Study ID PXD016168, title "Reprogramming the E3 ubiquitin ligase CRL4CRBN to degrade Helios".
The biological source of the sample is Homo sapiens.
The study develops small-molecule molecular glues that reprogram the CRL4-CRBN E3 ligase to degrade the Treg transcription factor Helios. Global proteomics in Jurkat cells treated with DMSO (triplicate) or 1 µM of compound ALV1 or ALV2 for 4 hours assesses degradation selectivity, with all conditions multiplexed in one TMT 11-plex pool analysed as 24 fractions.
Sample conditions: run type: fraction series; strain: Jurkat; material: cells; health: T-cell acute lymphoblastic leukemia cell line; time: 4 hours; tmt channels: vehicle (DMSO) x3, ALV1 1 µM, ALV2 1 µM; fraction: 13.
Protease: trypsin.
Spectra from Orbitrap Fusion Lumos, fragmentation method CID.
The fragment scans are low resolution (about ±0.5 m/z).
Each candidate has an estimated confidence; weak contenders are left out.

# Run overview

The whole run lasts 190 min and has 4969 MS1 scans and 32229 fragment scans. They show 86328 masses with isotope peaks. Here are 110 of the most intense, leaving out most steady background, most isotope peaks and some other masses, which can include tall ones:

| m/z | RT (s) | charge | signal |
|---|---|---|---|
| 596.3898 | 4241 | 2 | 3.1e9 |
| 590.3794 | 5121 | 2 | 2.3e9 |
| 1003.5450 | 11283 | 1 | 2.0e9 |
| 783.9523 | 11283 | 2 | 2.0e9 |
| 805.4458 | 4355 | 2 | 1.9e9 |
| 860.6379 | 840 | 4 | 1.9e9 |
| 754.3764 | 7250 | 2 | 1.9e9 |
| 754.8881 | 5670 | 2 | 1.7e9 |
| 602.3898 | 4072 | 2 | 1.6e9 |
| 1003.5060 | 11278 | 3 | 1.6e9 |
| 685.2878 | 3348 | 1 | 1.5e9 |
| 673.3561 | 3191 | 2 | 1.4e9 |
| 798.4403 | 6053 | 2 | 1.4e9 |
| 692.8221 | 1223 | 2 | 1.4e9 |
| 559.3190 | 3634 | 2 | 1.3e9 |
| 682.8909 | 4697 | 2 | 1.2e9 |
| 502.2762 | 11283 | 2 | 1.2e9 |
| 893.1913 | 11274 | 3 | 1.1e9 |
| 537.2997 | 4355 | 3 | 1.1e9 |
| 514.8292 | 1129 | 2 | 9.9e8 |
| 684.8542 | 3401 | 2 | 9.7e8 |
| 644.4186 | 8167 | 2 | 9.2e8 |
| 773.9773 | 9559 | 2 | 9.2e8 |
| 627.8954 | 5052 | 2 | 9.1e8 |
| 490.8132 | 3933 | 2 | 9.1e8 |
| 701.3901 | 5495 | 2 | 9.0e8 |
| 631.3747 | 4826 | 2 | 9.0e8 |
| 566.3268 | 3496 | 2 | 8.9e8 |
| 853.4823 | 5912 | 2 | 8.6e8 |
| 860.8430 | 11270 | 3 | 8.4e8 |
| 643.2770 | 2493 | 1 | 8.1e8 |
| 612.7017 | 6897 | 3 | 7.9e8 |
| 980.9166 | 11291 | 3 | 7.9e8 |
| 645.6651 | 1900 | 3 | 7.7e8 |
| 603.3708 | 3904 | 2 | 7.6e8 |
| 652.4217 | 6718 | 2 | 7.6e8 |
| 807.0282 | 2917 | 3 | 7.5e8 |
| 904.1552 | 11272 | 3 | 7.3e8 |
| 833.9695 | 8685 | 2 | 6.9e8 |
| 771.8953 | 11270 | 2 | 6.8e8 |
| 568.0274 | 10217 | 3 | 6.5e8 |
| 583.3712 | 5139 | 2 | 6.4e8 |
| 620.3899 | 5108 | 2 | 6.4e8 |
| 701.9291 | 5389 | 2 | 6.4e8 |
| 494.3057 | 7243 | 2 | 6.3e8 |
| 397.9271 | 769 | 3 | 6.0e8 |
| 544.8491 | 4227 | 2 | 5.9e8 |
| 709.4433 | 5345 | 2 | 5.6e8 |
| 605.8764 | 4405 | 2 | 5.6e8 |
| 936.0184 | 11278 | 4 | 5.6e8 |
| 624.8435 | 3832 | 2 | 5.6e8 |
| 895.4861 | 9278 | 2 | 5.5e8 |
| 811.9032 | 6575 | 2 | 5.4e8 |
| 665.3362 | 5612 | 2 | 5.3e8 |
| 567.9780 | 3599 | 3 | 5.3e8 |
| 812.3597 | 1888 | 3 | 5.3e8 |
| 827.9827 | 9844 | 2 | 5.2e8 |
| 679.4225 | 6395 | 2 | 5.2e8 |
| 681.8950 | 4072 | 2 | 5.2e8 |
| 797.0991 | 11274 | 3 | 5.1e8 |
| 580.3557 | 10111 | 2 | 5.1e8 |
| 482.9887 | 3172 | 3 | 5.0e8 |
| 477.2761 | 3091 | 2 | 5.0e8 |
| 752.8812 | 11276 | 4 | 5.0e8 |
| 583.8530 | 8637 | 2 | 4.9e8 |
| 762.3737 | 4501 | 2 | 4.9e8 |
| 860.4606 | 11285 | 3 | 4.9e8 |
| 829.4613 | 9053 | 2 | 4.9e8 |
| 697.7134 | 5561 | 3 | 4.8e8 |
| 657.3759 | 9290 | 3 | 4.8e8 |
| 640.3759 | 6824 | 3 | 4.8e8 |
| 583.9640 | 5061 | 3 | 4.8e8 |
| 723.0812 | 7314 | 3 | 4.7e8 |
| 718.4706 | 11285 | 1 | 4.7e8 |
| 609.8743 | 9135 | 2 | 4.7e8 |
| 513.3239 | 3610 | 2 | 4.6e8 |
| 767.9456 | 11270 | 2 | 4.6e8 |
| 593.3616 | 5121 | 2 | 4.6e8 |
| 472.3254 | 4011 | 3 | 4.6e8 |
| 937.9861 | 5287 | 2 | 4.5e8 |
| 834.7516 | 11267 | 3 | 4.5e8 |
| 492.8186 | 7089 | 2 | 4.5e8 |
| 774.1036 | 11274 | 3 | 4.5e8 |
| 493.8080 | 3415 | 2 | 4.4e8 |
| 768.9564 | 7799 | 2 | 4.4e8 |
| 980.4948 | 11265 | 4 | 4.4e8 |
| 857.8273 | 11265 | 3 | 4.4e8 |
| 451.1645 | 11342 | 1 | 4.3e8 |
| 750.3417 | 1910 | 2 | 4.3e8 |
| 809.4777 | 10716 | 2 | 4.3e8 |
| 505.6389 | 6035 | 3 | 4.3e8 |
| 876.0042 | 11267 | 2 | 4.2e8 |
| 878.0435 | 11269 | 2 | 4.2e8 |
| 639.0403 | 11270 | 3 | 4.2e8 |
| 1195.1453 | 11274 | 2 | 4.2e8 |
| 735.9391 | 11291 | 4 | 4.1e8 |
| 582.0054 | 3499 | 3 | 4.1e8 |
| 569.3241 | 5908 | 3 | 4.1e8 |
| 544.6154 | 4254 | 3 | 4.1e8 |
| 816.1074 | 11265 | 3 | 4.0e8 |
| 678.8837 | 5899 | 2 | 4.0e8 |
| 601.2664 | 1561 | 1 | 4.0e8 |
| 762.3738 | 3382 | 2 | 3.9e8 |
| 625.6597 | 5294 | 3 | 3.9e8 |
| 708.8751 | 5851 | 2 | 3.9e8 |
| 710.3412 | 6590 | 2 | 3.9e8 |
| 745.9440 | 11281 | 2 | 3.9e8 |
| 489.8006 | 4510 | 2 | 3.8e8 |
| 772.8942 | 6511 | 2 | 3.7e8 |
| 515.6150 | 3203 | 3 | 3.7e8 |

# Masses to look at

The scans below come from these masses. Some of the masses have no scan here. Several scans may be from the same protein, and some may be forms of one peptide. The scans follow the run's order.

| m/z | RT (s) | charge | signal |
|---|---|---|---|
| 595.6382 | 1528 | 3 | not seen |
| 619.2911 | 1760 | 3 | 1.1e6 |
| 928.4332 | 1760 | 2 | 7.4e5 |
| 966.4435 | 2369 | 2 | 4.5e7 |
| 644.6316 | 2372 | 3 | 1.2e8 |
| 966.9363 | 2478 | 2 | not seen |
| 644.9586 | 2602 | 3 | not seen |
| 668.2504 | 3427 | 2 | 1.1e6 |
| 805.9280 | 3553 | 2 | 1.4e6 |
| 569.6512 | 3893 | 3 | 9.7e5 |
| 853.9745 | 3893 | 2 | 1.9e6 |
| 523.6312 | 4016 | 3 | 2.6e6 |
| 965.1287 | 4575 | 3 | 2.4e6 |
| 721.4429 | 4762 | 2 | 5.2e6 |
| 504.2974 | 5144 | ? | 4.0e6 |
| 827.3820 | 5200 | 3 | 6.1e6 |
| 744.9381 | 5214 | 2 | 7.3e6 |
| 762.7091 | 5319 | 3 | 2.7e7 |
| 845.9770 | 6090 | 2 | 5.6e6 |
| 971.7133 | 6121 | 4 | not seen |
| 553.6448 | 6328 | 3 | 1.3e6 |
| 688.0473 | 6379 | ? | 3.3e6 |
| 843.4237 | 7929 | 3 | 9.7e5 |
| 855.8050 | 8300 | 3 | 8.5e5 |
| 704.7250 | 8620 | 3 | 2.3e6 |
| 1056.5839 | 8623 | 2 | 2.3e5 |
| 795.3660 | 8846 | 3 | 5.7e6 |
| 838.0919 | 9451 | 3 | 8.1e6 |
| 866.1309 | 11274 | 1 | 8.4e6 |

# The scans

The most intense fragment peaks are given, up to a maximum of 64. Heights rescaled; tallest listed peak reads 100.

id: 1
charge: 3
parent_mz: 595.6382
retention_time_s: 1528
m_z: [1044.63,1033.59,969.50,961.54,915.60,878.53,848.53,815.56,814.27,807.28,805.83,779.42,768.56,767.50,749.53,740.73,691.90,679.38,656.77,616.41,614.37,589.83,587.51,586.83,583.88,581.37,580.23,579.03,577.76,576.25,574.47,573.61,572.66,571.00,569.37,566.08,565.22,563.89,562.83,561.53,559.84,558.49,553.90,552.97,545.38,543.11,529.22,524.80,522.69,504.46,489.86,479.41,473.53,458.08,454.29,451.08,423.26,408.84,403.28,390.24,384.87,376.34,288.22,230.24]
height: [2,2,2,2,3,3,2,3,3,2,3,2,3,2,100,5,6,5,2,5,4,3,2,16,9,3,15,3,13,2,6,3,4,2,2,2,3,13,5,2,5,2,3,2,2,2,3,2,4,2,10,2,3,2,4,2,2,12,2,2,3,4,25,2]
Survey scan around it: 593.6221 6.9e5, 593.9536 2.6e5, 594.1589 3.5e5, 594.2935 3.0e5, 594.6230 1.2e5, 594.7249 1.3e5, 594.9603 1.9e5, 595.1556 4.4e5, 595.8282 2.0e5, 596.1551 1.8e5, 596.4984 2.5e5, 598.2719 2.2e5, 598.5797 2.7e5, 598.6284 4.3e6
Candidate: unassigned

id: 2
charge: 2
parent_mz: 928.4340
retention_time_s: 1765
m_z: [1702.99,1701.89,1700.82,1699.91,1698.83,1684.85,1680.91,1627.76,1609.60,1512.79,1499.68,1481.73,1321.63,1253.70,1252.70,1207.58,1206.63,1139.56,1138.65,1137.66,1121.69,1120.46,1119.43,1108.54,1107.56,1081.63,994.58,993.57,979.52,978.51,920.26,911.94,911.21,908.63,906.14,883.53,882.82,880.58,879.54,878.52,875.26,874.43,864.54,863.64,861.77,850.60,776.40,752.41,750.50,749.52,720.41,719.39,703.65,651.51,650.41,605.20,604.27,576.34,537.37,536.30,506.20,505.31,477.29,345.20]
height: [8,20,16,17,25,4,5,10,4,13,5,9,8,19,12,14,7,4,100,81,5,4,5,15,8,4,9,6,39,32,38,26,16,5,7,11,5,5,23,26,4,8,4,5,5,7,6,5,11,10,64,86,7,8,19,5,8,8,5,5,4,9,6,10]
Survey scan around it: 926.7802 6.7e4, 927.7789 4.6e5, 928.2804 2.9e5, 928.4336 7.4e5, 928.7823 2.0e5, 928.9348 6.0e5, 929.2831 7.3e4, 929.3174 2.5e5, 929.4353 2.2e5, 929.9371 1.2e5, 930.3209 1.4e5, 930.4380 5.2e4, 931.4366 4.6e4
Candidate: (tmt)-DC(cam)VDGSDEVNC(cam)K(tmt)
Probability: 0.99
Protein: Very low-density lipoprotein receptor (VLDLR, P98155)
Marked peaks: 345.20 (b1), 477.29 (a2), 505.31 (b2), 536.30 (y2), 576.34 (a3), 604.27 (b3), 650.41 (y3), 651.51 (y3 iso1), 719.39 (b4), 749.52 (y4), 776.40 (b5), 878.52 (y5), 978.51 (b7), 993.57 (y6), 1107.56 (b8), 1137.66 (y8), 1206.63 (b9), 1252.70 (y9)

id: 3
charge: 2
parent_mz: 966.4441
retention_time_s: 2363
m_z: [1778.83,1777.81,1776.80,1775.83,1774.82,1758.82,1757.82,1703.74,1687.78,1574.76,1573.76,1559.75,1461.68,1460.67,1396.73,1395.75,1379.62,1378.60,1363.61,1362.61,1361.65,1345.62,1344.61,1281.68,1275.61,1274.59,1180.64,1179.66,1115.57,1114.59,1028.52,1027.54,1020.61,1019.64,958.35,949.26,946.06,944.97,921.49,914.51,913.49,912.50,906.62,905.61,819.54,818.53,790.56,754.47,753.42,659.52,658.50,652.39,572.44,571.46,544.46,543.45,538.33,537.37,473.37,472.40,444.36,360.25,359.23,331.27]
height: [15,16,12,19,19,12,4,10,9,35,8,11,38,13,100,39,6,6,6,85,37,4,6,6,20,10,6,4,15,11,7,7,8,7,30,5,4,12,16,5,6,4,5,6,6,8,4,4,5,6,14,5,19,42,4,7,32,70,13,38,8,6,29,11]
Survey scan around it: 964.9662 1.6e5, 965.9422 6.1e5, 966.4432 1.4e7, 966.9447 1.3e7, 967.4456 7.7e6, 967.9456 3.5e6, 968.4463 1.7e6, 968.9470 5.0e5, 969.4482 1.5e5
Candidate: (tmt)-ELVSC(cam)SNC(cam)TDYQAR
Probability: 0.99
Protein: Serine--tRNA ligase, cytoplasmic (SARS1, P49591)
Marked peaks: 331.27 (a1), 359.23 (b1), 360.25 (b1 iso1), 444.36 (a2), 472.40 (b2), 473.37 (b2 iso1), 537.37 (y4), 538.33 (y4 iso1), 543.45 (a3), 571.46 (b3), 572.44 (b3 iso1), 652.39 (y5), 658.50 (b4), 659.52 (b4 iso1), 753.42 (y6), 790.56 (a5), 818.53 (b5), 905.61 (b6), 913.49 (y7), 958.35 (p-NH3++), 1019.64 (b7), 1027.54 (y8), 1114.59 (y9), 1179.66 (b8), 1274.59 (y10), 1344.61 (y11-NH3), 1345.62 (y11-NH3 iso1), 1361.65 (y11), 1378.60 (b10-NH3), 1379.62 (b10-NH3 iso1), 1395.75 (b10), 1460.67 (y12), 1573.76 (y13), 1757.82 (b13)

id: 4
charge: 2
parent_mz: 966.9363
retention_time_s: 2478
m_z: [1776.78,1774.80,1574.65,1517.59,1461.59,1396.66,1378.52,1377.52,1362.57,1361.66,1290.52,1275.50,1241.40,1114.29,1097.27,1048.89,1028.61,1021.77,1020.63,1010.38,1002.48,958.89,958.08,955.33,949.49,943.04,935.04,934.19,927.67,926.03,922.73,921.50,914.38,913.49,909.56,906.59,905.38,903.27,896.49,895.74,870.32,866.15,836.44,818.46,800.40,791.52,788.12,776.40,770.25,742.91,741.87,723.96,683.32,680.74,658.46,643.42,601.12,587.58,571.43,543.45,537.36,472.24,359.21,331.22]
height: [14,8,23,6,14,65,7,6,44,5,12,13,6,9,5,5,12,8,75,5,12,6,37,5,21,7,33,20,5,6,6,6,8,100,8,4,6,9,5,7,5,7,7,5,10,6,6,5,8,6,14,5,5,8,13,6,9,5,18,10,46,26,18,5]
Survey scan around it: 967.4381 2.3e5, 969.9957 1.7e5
Compared with scan 3, the neutral mass is about 0.98 Da heavier. Shared peaks include scan 3's b1, b2, b3, b4, b5, b6, y4 and y7.
Candidate: (tmt)-ELVSC(cam)SN(deam)C(cam)TDYQAR
Probability: 0.99
Protein: Serine--tRNA ligase, cytoplasmic (SARS1, P49591)
Marked peaks: 331.22 (a1), 359.21 (b1), 472.24 (b2), 537.36 (y4), 543.45 (a3), 571.43 (b3), 658.46 (b4), 788.12 (y13++), 800.40 (b5-H2O), 818.46 (b5), 896.49 (y7-NH3), 905.38 (b6), 913.49 (y7), 914.38 (y7 iso1), 958.08 (p-H2O++), 1002.48 (b7-H2O), 1010.38 (y8-H2O), 1020.63 (b7), 1021.77 (b7 iso1), 1028.61 (y8), 1275.50 (y10), 1362.57 (y11), 1378.52 (b10-H2O), 1396.66 (b10), 1461.59 (y12), 1574.65 (y13)

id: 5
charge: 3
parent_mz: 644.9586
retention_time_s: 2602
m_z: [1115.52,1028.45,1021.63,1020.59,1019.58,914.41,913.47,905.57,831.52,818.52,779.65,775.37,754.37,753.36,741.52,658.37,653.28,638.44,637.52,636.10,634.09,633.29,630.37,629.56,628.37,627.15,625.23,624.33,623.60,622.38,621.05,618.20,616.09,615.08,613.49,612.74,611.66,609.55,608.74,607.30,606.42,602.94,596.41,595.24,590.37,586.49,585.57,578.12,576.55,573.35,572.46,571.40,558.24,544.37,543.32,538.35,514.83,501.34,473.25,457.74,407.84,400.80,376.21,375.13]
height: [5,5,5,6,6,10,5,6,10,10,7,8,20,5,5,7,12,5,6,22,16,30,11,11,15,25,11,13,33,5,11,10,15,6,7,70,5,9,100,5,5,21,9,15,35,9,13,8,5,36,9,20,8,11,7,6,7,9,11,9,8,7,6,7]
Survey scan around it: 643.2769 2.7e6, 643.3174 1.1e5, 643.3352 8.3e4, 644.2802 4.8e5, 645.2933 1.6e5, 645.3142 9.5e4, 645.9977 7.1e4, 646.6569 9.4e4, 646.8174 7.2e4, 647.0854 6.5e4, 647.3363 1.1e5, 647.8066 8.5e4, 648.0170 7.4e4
Same neutral mass as scan 4, at another charge, but 2 min later. A modification may sit on another residue here, which would move the fragments between the two sites. The peaks in common include that scan's b3, b4, b5, b6 and y8.
Candidate: (tmt)-ELVSC(cam)SNC(cam)TDYQ(deam)AR
Probability: 0.95
Protein: Serine--tRNA ligase, cytoplasmic (SARS1, P49591)
Marked peaks: 375.13 (y3), 457.74 (y7++), 501.34 (b7-H2O++), 514.83 (y8++), 538.35 (y4), 543.32 (a3), 558.24 (y9++), 571.40 (b3), 572.46 (b3 iso1), 590.37 (b8++), 653.28 (y5), 658.37 (b4), 754.37 (y6), 818.52 (b5), 905.57 (b6), 914.41 (y7), 1019.58 (b7), 1028.45 (y8), 1115.52 (y9)

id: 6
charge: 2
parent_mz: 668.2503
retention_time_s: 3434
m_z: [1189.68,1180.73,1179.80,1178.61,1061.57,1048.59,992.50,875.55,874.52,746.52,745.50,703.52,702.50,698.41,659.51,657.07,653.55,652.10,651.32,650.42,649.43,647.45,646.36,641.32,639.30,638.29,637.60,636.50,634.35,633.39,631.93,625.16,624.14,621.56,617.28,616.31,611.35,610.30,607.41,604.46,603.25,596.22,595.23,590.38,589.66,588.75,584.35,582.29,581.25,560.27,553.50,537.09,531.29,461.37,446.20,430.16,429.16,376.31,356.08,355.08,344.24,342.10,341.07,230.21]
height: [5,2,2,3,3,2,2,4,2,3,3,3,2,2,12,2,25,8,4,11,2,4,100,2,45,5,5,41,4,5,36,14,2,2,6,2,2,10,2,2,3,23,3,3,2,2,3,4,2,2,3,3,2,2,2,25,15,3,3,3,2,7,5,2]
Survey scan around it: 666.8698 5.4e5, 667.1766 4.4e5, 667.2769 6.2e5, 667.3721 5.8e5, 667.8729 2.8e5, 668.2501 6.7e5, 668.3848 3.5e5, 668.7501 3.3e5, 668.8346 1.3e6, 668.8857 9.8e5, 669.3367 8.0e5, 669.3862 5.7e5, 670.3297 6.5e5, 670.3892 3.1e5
Candidate: unknown

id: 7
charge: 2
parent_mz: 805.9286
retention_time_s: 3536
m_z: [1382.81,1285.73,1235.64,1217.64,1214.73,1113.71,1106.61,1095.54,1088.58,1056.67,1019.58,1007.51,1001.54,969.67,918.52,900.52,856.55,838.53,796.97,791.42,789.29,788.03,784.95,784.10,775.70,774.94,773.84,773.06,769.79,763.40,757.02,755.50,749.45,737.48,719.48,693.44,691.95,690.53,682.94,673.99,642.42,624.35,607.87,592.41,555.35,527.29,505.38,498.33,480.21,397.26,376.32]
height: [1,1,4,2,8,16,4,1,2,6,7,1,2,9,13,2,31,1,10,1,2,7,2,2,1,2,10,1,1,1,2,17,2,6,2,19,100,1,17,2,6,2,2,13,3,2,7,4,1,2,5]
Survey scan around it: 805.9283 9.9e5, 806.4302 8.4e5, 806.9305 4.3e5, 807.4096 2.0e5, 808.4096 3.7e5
Candidate: LDPATGSLYTSEK(tmt)
Probability: 0.99
Protein: Protocadherin Fat 1 (FAT1, Q14517)
Marked peaks: 376.32 (y1), 498.33 (b5), 505.38 (y2), 555.35 (b6), 592.41 (y3), 607.87 (y9++), 642.42 (b7), 682.94 (y11-H2O++), 691.95 (y11++), 693.44 (y4), 737.48 (b8-H2O), 755.50 (b8), 796.97 (p-H2O++), 856.55 (y5), 900.52 (b9-H2O), 918.52 (b9), 969.67 (y6), 1001.54 (b10-H2O), 1019.58 (b10), 1056.67 (y7), 1106.61 (b11), 1113.71 (y8), 1214.73 (y9), 1217.64 (b12-H2O), 1235.64 (b12)

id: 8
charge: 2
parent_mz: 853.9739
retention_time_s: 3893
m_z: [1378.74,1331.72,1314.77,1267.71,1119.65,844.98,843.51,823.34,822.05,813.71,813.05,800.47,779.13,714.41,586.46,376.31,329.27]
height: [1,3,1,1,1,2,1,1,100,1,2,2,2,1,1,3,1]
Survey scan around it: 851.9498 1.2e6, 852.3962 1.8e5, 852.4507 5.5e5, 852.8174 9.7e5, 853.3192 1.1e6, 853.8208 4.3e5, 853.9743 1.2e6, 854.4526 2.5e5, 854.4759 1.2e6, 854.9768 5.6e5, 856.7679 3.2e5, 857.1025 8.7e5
Candidate: (tmt)-VQEQEM(ox)ELVK(tmt)
Probability: 0.90
Protein: Echinoderm microtubule-associated protein-like 3 (EML3, Q32P44)
Marked peaks: 329.27 (b1), 376.31 (y1), 714.41 (b4), 843.51 (b5), 844.98 (p-H2O++), 1119.65 (b7), 1331.72 (b9)

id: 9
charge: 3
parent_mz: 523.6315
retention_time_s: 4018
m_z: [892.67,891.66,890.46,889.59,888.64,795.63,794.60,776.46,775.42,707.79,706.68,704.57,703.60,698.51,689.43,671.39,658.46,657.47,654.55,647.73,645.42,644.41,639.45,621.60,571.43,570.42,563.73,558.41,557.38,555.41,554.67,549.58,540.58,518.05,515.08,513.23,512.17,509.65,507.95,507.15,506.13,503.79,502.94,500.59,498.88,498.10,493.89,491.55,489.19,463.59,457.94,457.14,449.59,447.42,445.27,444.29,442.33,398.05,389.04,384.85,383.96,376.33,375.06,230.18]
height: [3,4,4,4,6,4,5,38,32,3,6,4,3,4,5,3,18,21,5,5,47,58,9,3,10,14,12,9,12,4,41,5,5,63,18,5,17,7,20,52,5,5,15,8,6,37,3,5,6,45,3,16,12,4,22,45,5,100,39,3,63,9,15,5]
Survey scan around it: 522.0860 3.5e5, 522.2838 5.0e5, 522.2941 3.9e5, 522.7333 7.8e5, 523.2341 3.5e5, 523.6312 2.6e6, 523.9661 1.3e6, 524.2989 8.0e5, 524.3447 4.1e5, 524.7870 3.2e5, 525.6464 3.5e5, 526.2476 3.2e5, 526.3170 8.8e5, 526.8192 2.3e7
Candidate: (tmt)-VLQSHMSLPATR
Probability: 0.99
Protein: AP-1 complex subunit gamma-like 2 (AP1G2, O75843)
Marked peaks: 398.05 (b5++), 442.33 (b2), 444.29 (y4), 457.14 (y8++), 463.59 (b6++), 500.59 (y9++), 507.15 (b7++), 518.05 (p-H2O+++), 557.38 (y5), 570.42 (b3), 639.45 (b4-H2O), 644.41 (y6), 657.47 (b4), 775.42 (y7), 776.46 (b5-H2O), 794.60 (b5)

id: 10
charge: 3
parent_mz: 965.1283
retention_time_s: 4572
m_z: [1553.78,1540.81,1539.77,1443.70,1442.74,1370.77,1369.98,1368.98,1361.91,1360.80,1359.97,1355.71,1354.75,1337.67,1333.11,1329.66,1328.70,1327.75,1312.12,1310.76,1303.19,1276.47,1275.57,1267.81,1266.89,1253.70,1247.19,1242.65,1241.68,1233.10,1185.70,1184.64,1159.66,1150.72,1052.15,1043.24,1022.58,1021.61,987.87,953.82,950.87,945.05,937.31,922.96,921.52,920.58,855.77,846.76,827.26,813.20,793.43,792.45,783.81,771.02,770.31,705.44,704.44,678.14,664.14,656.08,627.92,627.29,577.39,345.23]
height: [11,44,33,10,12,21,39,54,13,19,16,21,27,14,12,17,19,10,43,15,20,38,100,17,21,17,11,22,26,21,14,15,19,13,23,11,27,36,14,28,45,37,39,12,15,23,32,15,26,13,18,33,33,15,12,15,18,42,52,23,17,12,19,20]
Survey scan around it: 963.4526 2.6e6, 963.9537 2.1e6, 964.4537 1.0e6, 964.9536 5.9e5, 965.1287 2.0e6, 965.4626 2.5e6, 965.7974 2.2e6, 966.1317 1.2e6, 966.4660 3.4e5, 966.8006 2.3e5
Candidate: (tmt)-DGYRPSFSNTPNSGYTQSQFSAPR
Probability: 0.99
Protein: Caprin-1 (CAPRIN1, Q14444)
Marked peaks: 345.23 (b1), 577.39 (y5), 627.29 (b9++), 656.08 (y12-H2O++), 678.14 (b10++), 704.44 (b4-NH3), 705.44 (y6), 770.31 (y14++), 783.81 (b12++), 792.45 (y7), 793.43 (y7 iso1), 827.26 (b13++), 855.77 (b14++), 920.58 (y8), 937.31 (b15++), 987.87 (b16++), 1021.61 (y9), 1022.58 (y9 iso1), 1184.64 (y10), 1185.70 (y10 iso1), 1241.68 (y11), 1242.65 (y11 iso1), 1253.70 (b9), 1275.57 (y23++), 1328.70 (y12), 1329.66 (y12 iso1), 1337.67 (b10-NH3), 1354.75 (b10), 1355.71 (b10 iso1), 1442.74 (y13), 1443.70 (y13 iso1), 1539.77 (y14)

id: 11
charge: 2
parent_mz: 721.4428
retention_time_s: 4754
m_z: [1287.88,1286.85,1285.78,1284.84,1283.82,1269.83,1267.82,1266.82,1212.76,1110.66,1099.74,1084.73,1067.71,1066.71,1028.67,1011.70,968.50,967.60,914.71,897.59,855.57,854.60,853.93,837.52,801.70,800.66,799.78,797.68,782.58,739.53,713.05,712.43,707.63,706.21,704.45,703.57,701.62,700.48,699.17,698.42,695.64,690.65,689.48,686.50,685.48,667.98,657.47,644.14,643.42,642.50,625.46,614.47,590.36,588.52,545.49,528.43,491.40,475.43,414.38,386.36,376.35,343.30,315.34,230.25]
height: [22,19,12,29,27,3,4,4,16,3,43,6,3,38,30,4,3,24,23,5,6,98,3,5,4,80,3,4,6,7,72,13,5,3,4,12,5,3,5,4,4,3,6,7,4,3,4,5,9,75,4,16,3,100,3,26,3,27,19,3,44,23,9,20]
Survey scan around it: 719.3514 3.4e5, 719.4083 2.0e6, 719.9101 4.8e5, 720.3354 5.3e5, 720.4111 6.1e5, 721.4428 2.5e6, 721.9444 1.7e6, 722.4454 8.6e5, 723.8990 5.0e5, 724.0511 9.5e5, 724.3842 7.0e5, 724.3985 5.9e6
Candidate: (tmt)-LANNPDIVK(tmt)
Probability: 0.99
Protein: Exonuclease 1 (EXO1, Q9UQ84)
Marked peaks: 315.34 (a1), 343.30 (b1), 376.35 (y1), 386.36 (a2), 414.38 (b2), 475.43 (y2), 528.43 (b3), 588.52 (y3), 614.47 (a4), 625.46 (b4-NH3), 642.50 (b4), 643.42 (b4 iso1), 685.48 (y4-H2O), 686.50 (y4-NH3), 703.57 (y4), 704.45 (y4 iso1), 712.43 (p-H2O++), 739.53 (b5), 782.58 (y5-H2O), 800.66 (y5), 801.70 (y5 iso1), 837.52 (b6-NH3), 854.60 (b6), 855.57 (b6 iso1), 897.59 (y6-NH3), 914.71 (y6), 967.60 (b7), 968.50 (b7 iso1), 1011.70 (y7-NH3), 1028.67 (y7), 1066.71 (b8), 1067.71 (b8 iso1), 1099.74 (y8)

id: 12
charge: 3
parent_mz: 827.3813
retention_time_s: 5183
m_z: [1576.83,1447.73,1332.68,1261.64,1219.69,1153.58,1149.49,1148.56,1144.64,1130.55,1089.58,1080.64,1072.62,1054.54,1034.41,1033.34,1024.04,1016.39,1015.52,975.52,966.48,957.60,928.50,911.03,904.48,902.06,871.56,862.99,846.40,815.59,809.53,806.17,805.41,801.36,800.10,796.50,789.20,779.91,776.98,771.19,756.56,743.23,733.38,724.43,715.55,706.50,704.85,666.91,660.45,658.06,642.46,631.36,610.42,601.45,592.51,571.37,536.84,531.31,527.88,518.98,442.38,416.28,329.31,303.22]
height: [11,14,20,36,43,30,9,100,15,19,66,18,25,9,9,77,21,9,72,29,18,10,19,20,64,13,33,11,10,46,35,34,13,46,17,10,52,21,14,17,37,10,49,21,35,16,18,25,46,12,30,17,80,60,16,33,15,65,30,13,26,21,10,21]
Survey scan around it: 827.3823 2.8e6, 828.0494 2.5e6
Candidate: (tmt)-VLEANDGSGM(ox)LDEDEEDLQR
Probability: 0.99
Protein: Ataxin-3 (ATXN3, P54252)
Marked peaks: 303.22 (y2), 329.31 (b1), 416.28 (y3), 442.38 (b2), 531.31 (y4), 536.84 (b9++), 571.37 (b3), 601.45 (b10-H2O++), 610.42 (b10++), 631.36 (y10++), 642.46 (b4), 658.06 (b11-H2O++), 660.45 (y5), 666.91 (b11++), 704.85 (y11++), 715.55 (b12-H2O++), 724.43 (b12++ or y12-H2O++), 733.38 (y12++), 756.56 (b5), 776.98 (y13++), 779.91 (b13-H2O++), 789.20 (b13++), 796.50 (y14-H2O++), 805.41 (y14++), 846.40 (b14++), 862.99 (y15++), 871.56 (b6), 902.06 (b15-H2O++), 904.48 (y7), 911.03 (b15++ or y16-H2O++), 928.50 (b7), 966.48 (b16-H2O++), 975.52 (b16++), 1015.52 (b8), 1016.39 (b8 iso1), 1024.04 (b17-H2O++), 1033.34 (b17++ or y8), 1054.54 (b9-H2O), 1072.62 (b9), 1080.64 (b18-H2O++), 1089.58 (b18++), 1130.55 (y9-H2O), 1144.64 (b19-H2O++), 1148.56 (y9), 1149.49 (y9 iso1), 1153.58 (b19++), 1219.69 (b10), 1261.64 (y10), 1332.68 (b11), 1447.73 (b12), 1576.83 (b13)

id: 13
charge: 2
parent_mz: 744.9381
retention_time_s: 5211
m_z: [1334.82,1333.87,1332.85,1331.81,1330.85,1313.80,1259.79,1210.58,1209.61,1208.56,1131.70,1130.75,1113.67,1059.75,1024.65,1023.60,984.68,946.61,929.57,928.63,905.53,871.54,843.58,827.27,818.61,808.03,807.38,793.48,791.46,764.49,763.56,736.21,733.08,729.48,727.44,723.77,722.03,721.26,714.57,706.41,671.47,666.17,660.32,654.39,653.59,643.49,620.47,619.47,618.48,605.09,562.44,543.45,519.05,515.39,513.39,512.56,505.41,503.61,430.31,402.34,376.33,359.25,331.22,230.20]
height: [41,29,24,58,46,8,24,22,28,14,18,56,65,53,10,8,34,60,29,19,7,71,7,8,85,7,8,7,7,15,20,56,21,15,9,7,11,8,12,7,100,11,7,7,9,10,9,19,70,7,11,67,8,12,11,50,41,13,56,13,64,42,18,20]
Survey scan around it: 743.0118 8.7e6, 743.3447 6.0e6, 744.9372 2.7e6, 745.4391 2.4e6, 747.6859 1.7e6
Candidate: (tmt)-EALQAELEK(tmt)
Probability: 0.99
Protein: Coiled-coil domain-containing protein 88B (CCDC88B, A6NC98)
Marked peaks: 331.22 (a1), 359.25 (b1), 376.33 (y1), 402.34 (a2), 430.31 (b2), 505.41 (y2), 515.39 (a3), 543.45 (b3), 618.48 (y3), 619.47 (y3 iso1), 643.49 (a4), 671.47 (b4), 729.48 (y4-H2O), 736.21 (p-H2O++), 818.61 (y5), 843.58 (a6), 871.54 (b6), 928.63 (y6-H2O), 929.57 (y6-NH3), 946.61 (y6), 984.68 (b7), 1059.75 (y7), 1113.67 (b8), 1130.75 (y8), 1131.70 (y8 iso1)

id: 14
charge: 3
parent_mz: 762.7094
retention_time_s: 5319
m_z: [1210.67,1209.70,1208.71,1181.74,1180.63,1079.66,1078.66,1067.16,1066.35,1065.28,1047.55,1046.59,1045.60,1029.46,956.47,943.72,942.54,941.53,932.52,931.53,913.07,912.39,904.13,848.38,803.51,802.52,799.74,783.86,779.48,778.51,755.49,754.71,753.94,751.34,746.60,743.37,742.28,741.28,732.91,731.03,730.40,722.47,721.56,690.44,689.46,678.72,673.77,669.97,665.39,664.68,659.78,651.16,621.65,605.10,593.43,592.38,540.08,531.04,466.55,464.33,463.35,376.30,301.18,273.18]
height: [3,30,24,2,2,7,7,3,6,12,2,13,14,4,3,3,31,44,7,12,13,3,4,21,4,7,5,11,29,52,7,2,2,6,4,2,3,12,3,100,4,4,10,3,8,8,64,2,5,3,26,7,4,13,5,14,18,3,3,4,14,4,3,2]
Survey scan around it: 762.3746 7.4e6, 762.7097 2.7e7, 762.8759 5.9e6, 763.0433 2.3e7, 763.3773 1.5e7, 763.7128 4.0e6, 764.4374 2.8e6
Candidate: (tmt)-GIC(cam)ELENYHYGEESK(tmt)
Probability: 0.99
Protein: Cyclin-dependent kinase 2-interacting protein (CINP, Q9BW66)
Marked peaks: 376.30 (y1), 463.35 (y2), 464.33 (y2 iso1), 540.08 (y7++), 592.38 (y3), 593.43 (y3 iso1), 605.10 (b8++), 673.77 (b9++), 678.72 (y9++), 689.46 (b4), 690.44 (b4 iso1), 721.56 (y4), 722.47 (y4 iso1), 778.51 (y5), 779.48 (y5 iso1), 783.86 (b11++), 802.52 (b5), 803.51 (b5 iso1), 848.38 (b12++), 912.39 (b13++), 931.53 (b6), 932.52 (b6 iso1), 941.53 (y6), 942.54 (y6 iso1), 1045.60 (b7), 1078.66 (y7), 1208.71 (b8)

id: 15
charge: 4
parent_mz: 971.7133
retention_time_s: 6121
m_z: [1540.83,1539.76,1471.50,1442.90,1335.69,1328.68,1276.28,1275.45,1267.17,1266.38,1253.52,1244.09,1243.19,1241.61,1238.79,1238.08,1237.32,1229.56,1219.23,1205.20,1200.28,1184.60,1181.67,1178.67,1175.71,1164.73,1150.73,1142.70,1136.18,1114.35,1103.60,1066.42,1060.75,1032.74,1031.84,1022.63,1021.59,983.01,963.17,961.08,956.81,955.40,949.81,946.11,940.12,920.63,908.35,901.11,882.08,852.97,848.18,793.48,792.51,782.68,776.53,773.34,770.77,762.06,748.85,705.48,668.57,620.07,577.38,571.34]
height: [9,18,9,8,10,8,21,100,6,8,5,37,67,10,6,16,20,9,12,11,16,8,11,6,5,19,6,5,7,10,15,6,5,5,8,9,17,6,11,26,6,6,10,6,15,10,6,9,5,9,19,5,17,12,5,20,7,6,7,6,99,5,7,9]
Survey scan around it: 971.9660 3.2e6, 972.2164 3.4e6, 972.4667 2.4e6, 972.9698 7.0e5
Against scan 10, the neutral mass is about 990.46 Da heavier. Recurring here: that scan's y7, y8, y9, y10, y11, y12, y14 and y23++. Moved by the same mass: scan 10's b1 to 1335.69 (b11 here).
Candidate: (tmt)-GPANGFR(me)GGYDGYRPSFSNTPNSGYTQSQFSAPR
Probability: 0.75
Protein: Caprin-1 (CAPRIN1, Q14444), if the peptide is right
Marked peaks: 577.38 (y5), 668.57 (b11++), 705.48 (y6), 773.34 (b6), 782.68 (b20+++), 792.51 (y7), 793.48 (y7 iso1), 852.97 (b22+++), 901.11 (b24+++), 920.63 (y8), 1021.59 (y9), 1022.63 (y9 iso1), 1103.60 (b29+++), 1184.60 (y10), 1200.28 (y33+++), 1205.20 (b32+++), 1241.61 (y11), 1275.45 (y23++), 1328.68 (y12), 1335.69 (b11), 1471.50 (y27++), 1539.76 (y14), 1540.83 (y14 iso1)

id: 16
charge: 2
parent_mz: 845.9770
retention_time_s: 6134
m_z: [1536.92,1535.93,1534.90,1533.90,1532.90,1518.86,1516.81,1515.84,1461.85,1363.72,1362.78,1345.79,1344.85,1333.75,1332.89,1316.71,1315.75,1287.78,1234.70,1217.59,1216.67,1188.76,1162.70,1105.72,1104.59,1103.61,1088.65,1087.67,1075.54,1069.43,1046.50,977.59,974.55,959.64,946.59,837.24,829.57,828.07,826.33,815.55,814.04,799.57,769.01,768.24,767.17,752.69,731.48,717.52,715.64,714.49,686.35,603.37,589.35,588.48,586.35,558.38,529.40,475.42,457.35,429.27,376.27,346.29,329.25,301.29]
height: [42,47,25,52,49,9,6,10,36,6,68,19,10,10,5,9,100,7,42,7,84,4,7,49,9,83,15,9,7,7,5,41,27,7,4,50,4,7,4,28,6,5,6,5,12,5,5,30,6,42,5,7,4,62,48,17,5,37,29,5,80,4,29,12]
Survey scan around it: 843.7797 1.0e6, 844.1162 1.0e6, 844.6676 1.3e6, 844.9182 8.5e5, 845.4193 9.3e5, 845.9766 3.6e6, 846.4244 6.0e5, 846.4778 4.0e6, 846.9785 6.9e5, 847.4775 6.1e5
Against scan 8, the neutral mass is about 15.99 Da lighter. Shared peaks include scan 8's b1, b4 and y1. Shifted by that mass: that scan's b7 to 1103.61, b9 to 1315.75.
Candidate: (tmt)-VQEQEMELVK(tmt)
Probability: 0.99
Protein: Echinoderm microtubule-associated protein-like 3 (EML3, Q32P44)
Marked peaks: 301.29 (a1), 329.25 (b1), 376.27 (y1), 429.27 (a2), 457.35 (b2), 475.42 (y2), 558.38 (a3), 586.35 (b3), 588.48 (y3), 589.35 (y3 iso1), 686.35 (a4), 714.49 (b4), 715.64 (b4 iso1), 717.52 (y4), 815.55 (a5), 826.33 (b5-NH3), 837.24 (p-H2O++), 946.59 (a6), 959.64 (y6-H2O), 974.55 (b6), 977.59 (y6), 1075.54 (a7), 1087.67 (y7-H2O), 1088.65 (y7-NH3), 1103.61 (b7), 1104.59 (b7 iso1), 1105.72 (y7), 1188.76 (a8), 1216.67 (b8), 1234.70 (y8), 1287.78 (a9), 1315.75 (b9), 1316.71 (b9 iso1), 1344.85 (y9-H2O), 1345.79 (y9-NH3), 1362.78 (y9), 1363.72 (y9 iso1)

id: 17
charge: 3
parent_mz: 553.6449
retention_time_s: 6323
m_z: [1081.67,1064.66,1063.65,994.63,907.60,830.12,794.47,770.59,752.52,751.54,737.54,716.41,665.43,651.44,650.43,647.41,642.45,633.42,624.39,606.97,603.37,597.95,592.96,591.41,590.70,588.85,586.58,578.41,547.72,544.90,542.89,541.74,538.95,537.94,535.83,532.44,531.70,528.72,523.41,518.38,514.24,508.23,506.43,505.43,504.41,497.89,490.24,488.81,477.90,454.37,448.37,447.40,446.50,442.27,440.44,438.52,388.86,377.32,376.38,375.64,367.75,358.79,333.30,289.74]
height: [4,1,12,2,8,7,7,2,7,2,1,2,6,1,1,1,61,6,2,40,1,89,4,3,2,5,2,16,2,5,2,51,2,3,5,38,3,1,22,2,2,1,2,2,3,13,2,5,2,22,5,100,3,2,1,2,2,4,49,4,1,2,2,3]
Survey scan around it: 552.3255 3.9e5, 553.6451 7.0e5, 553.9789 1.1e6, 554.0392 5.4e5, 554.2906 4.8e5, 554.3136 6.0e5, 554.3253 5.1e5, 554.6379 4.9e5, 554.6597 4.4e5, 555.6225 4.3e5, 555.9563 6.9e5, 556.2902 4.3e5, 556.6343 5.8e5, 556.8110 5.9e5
Candidate: (tmt)-LYGSSGISSMAK(tmt)
Probability: 0.99
Protein: Protocadherin Fat 1 (FAT1, Q14517)
Marked peaks: 289.74 (y3++), 333.30 (y4++), 376.38 (y1), 377.32 (y1 iso1), 447.40 (y2), 448.37 (y2 iso1), 454.37 (b7++), 488.81 (b8-H2O++), 497.89 (b8++), 532.44 (b9-H2O++), 541.74 (b9++), 578.41 (y3), 597.95 (b10-H2O++), 606.97 (b10++), 642.45 (b11++), 665.43 (y4), 752.52 (y5), 794.47 (b6), 907.60 (b7), 994.63 (b8), 1063.65 (b9-H2O), 1064.66 (b9-H2O iso1), 1081.67 (b9)

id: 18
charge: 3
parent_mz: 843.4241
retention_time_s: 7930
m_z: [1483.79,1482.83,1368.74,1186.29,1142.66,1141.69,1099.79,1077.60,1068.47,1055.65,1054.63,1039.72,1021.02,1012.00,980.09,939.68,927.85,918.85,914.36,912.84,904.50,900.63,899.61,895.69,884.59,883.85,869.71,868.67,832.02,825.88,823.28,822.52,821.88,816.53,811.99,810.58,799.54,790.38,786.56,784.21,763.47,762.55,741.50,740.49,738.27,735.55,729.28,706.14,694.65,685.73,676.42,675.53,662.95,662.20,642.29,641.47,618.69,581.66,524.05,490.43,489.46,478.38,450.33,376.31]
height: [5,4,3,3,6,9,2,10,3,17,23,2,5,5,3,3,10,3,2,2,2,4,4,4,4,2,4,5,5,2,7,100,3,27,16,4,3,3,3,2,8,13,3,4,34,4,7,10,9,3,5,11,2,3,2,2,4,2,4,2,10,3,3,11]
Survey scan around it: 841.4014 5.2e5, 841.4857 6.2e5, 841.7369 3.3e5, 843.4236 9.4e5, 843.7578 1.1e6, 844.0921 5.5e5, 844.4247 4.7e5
Candidate: (tmt)-TFYVQADSPEDM(ox)HSWIK(tmt)
Probability: 0.99
Protein: Pleckstrin homology domain-containing family A member 2 (PLEKHA2, Q9HB19)
Marked peaks: 376.31 (y1), 478.38 (b2), 489.46 (y2), 490.43 (y2 iso1), 641.47 (b3), 675.53 (y3), 676.42 (y3 iso1), 694.65 (y9++), 738.27 (y10++), 740.49 (b4), 762.55 (y4), 763.47 (y4 iso1), 868.67 (b5), 899.61 (y5), 927.85 (b14++), 939.68 (b6), 1054.63 (b7), 1055.65 (b7 iso1), 1099.79 (y16++), 1141.69 (b8), 1142.66 (b8 iso1), 1482.83 (b11)

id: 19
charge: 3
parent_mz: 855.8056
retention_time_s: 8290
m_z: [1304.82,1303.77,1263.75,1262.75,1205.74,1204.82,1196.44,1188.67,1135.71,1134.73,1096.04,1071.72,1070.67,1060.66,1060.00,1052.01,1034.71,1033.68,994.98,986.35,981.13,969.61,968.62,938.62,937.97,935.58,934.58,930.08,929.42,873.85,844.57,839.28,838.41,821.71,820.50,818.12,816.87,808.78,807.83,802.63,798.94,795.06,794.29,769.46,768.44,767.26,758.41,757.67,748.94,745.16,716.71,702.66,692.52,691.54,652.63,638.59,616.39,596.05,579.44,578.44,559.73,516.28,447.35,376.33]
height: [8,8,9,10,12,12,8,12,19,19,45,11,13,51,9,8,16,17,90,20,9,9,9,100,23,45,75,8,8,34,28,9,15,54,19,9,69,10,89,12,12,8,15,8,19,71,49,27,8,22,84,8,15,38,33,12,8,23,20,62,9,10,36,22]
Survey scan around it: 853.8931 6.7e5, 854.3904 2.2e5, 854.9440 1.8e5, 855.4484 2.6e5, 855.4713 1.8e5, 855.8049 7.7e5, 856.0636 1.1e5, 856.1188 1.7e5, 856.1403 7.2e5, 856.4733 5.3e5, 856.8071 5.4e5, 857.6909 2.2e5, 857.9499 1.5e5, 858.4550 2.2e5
Candidate: (tmt)-K(tmt)AEENC(cam)LQTVNELMAK(tmt)
Probability: 0.99
Protein: Structural maintenance of chromosomes protein 1B (SMC1B, Q8NDV3)
Marked peaks: 376.33 (y1), 447.35 (y2), 578.44 (y3), 579.44 (y3 iso1), 596.05 (b6++), 652.63 (b7++), 691.54 (y4), 692.52 (y4 iso1), 716.71 (b8++), 767.26 (b9++), 816.87 (b10++), 820.50 (y5), 873.85 (b11++), 934.58 (y6), 935.58 (y6 iso1), 937.97 (b12++), 994.98 (b13++), 1033.68 (y7), 1052.01 (b14-NH3++), 1060.00 (b14++), 1096.04 (b15++), 1134.73 (y8), 1262.75 (y9), 1263.75 (y9 iso1), 1303.77 (b7)

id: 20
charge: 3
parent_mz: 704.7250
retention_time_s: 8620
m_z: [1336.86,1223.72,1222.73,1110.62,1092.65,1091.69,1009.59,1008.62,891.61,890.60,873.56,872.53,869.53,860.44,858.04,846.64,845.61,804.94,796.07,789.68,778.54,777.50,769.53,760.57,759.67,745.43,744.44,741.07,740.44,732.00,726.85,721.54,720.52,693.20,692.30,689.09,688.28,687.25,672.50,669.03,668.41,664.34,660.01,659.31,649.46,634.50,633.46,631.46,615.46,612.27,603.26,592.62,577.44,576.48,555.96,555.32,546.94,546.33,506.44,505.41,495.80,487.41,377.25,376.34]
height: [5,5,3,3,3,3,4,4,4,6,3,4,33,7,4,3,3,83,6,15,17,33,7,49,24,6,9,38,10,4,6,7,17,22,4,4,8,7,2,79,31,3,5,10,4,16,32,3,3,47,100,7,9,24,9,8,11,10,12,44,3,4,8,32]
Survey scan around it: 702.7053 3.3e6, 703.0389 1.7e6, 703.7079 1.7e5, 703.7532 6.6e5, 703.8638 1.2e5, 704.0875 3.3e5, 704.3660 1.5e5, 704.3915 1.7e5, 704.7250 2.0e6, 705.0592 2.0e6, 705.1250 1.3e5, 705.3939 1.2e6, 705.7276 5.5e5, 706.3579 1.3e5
Candidate: (tmt)-SNAEITYTLLGSGAEK(tmt)
Probability: 0.99
Protein: Protocadherin Fat 1 (FAT1, Q14517)
Marked peaks: 376.34 (y1), 377.25 (y1 iso1), 487.41 (y2-H2O), 505.41 (y2), 506.44 (y2 iso1), 546.33 (b8-H2O++), 555.32 (b8++), 576.48 (y3), 577.44 (y3 iso1), 612.27 (b9++), 615.46 (y4-H2O), 631.46 (b4), 633.46 (y4), 659.31 (b10-H2O++), 668.41 (b10++), 720.52 (y5), 721.54 (y5 iso1), 740.44 (b12++), 744.44 (b5), 745.43 (b5 iso1), 777.50 (y6), 778.54 (y6 iso1), 845.61 (b6), 872.53 (y7-H2O), 890.60 (y7), 891.61 (y7 iso1), 1008.62 (b7), 1091.69 (b8-H2O), 1092.65 (b8-NH3), 1222.73 (b9)

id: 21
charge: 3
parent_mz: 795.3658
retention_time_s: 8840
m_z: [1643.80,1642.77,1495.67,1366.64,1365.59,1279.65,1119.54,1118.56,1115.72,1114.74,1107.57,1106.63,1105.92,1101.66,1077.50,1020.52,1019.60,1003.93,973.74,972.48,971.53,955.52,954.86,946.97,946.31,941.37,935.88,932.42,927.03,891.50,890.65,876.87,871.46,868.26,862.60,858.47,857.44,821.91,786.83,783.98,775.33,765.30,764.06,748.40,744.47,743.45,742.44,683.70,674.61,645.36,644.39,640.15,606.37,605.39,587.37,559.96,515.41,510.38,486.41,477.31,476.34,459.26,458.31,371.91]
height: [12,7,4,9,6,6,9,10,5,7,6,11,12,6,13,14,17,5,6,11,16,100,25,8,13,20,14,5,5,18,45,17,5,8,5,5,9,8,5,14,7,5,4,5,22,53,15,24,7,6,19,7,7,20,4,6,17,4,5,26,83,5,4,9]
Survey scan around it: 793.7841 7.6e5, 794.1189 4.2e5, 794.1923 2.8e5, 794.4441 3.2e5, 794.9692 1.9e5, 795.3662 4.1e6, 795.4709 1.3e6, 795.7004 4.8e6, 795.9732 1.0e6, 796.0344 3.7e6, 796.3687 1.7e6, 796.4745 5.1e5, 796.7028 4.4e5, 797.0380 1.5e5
Candidate: (tmt)-AVDEVFESC(cam)FNDHEPFGR
Probability: 0.99
Protein: Mitochondrial inner membrane protease ATP23 homolog (ATP23, Q9Y6H3)
Marked peaks: 371.91 (y6++), 458.31 (y4-H2O), 459.26 (y4-NH3), 476.34 (y4), 477.31 (y4 iso1), 486.41 (y8++), 510.38 (b7++), 515.41 (b3), 559.96 (y9++), 587.37 (y5-H2O), 605.39 (y5), 606.37 (y5 iso1), 644.39 (b4), 645.36 (b4 iso1), 683.70 (y11++), 742.44 (y6), 743.45 (b5), 744.47 (b5 iso1), 857.44 (y7), 858.47 (y7 iso1), 890.65 (b13++ or b6), 935.88 (y15++), 954.86 (b14++), 971.53 (y8), 972.48 (y8 iso1), 1019.60 (b7), 1020.52 (b7 iso1), 1105.92 (b17++), 1106.63 (b8), 1107.57 (b8 iso1), 1118.56 (y9), 1119.54 (y9 iso1), 1365.59 (y11), 1642.77 (b12)

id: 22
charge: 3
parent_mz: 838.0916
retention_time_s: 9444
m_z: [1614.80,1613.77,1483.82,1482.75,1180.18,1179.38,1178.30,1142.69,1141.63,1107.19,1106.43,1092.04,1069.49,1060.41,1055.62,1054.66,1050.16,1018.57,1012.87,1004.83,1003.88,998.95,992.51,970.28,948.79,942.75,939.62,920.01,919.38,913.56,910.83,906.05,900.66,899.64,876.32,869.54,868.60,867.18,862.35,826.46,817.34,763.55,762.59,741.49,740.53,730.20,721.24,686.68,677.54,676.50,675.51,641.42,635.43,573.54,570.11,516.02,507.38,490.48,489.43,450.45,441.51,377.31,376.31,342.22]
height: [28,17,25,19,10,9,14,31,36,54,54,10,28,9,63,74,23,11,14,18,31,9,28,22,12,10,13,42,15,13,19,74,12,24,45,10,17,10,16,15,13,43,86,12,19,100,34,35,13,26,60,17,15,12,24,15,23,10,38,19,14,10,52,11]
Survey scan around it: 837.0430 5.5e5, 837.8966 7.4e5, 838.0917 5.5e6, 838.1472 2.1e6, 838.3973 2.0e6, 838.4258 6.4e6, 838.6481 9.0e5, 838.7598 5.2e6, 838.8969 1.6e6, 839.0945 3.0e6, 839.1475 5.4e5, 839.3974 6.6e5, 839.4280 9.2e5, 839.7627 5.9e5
Compared with scan 18, this peptide measures about 16.00 Da lighter. The peaks in common include scan 18's b7, b8, b11, y1, y2, y3, y4 and y5. Shifted by that mass, divided by the ion's charge: that scan's b14++ to 919.38, y9++ to 686.68, y10++ to 730.20.
Candidate: (tmt)-TFYVQADSPEDMHSWIK(tmt)
Probability: 0.99
Protein: Pleckstrin homology domain-containing family A member 2 (PLEKHA2, Q9HB19)
Marked peaks: 376.31 (y1), 377.31 (y1 iso1), 450.45 (y5++ or a2), 489.43 (y2), 490.48 (y2 iso1), 516.02 (y6++), 573.54 (y7++), 641.42 (b3), 675.51 (y3), 676.50 (y3 iso1), 686.68 (y9++), 730.20 (y10++), 740.53 (b4), 762.59 (y4), 763.55 (y4 iso1), 867.18 (b13-H2O++), 868.60 (b5), 869.54 (b5 iso1), 876.32 (b13++), 899.64 (y5), 900.66 (y5 iso1), 919.38 (b14++), 939.62 (b6), 1012.87 (b15++), 1054.66 (b7), 1069.49 (b16++), 1141.63 (b8), 1142.69 (b8 iso1), 1482.75 (b11), 1613.77 (b12)

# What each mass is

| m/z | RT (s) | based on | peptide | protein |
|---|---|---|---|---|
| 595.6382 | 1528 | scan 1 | no label | - |
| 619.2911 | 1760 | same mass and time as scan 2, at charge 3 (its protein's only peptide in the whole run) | (tmt)-DC(cam)VDGSDEVNC(cam)K(tmt) | VLDLR (rests on one peptide) |
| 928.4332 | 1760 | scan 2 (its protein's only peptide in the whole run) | (tmt)-DC(cam)VDGSDEVNC(cam)K(tmt) | VLDLR (rests on one peptide) |
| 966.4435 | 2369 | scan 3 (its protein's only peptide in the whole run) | (tmt)-ELVSC(cam)SNC(cam)TDYQAR | SARS1 (rests on one peptide) |
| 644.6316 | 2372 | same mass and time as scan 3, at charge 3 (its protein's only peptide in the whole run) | (tmt)-ELVSC(cam)SNC(cam)TDYQAR | SARS1 (rests on one peptide) |
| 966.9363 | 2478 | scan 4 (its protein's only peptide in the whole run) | (tmt)-ELVSC(cam)SN(deam)C(cam)TDYQAR | SARS1 (rests on one peptide) |
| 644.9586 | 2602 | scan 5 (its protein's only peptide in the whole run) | (tmt)-ELVSC(cam)SNC(cam)TDYQ(deam)AR | SARS1 (rests on one peptide) |
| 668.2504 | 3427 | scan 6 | no label | - |
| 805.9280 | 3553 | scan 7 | LDPATGSLYTSEK(tmt) | FAT1 |
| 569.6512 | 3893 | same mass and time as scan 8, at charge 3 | (tmt)-VQEQEM(ox)ELVK(tmt) | EML3 |
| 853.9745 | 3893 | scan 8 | (tmt)-VQEQEM(ox)ELVK(tmt) | EML3 |
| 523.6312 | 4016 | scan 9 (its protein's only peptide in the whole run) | (tmt)-VLQSHMSLPATR | AP1G2 (rests on one peptide) |
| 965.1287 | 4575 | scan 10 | (tmt)-DGYRPSFSNTPNSGYTQSQFSAPR | CAPRIN1 |
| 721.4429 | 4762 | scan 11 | (tmt)-LANNPDIVK(tmt) | EXO1 |
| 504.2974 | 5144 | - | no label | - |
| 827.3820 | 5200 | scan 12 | (tmt)-VLEANDGSGM(ox)LDEDEEDLQR | ATXN3 |
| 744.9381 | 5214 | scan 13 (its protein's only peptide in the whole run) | (tmt)-EALQAELEK(tmt) | CCDC88B (rests on one peptide) |
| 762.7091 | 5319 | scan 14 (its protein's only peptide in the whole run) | (tmt)-GIC(cam)ELENYHYGEESK(tmt) | CINP (rests on one peptide) |
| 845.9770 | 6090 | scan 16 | (tmt)-VQEQEMELVK(tmt) | EML3 |
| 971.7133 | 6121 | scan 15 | (tmt)-GPANGFR(me)GGYDGYRPSFSNTPNSGYTQSQFSAPR (uncertain) | CAPRIN1, if the peptide is right |
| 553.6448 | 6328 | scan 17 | (tmt)-LYGSSGISSMAK(tmt) | FAT1 |
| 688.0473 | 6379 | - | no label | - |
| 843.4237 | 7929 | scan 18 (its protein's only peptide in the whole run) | (tmt)-TFYVQADSPEDM(ox)HSWIK(tmt) | PLEKHA2 (rests on one peptide) |
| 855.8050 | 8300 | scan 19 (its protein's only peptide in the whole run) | (tmt)-K(tmt)AEENC(cam)LQTVNELMAK(tmt) | SMC1B (rests on one peptide) |
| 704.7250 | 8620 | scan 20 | (tmt)-SNAEITYTLLGSGAEK(tmt) | FAT1 |
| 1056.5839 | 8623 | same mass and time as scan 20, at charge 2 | (tmt)-SNAEITYTLLGSGAEK(tmt) | FAT1 |
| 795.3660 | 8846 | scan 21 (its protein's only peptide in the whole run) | (tmt)-AVDEVFESC(cam)FNDHEPFGR | ATP23 (rests on one peptide) |
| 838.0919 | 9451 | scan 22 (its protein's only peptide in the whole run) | (tmt)-TFYVQADSPEDMHSWIK(tmt) | PLEKHA2 (rests on one peptide) |
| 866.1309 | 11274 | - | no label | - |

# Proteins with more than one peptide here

- Scans 7, 17 and 20: 3 peptides of Protocadherin Fat 1 (FAT1, Q14517). These scans cover residues 231-242, 1507-1519 and 3054-3069 of its 4588 residues.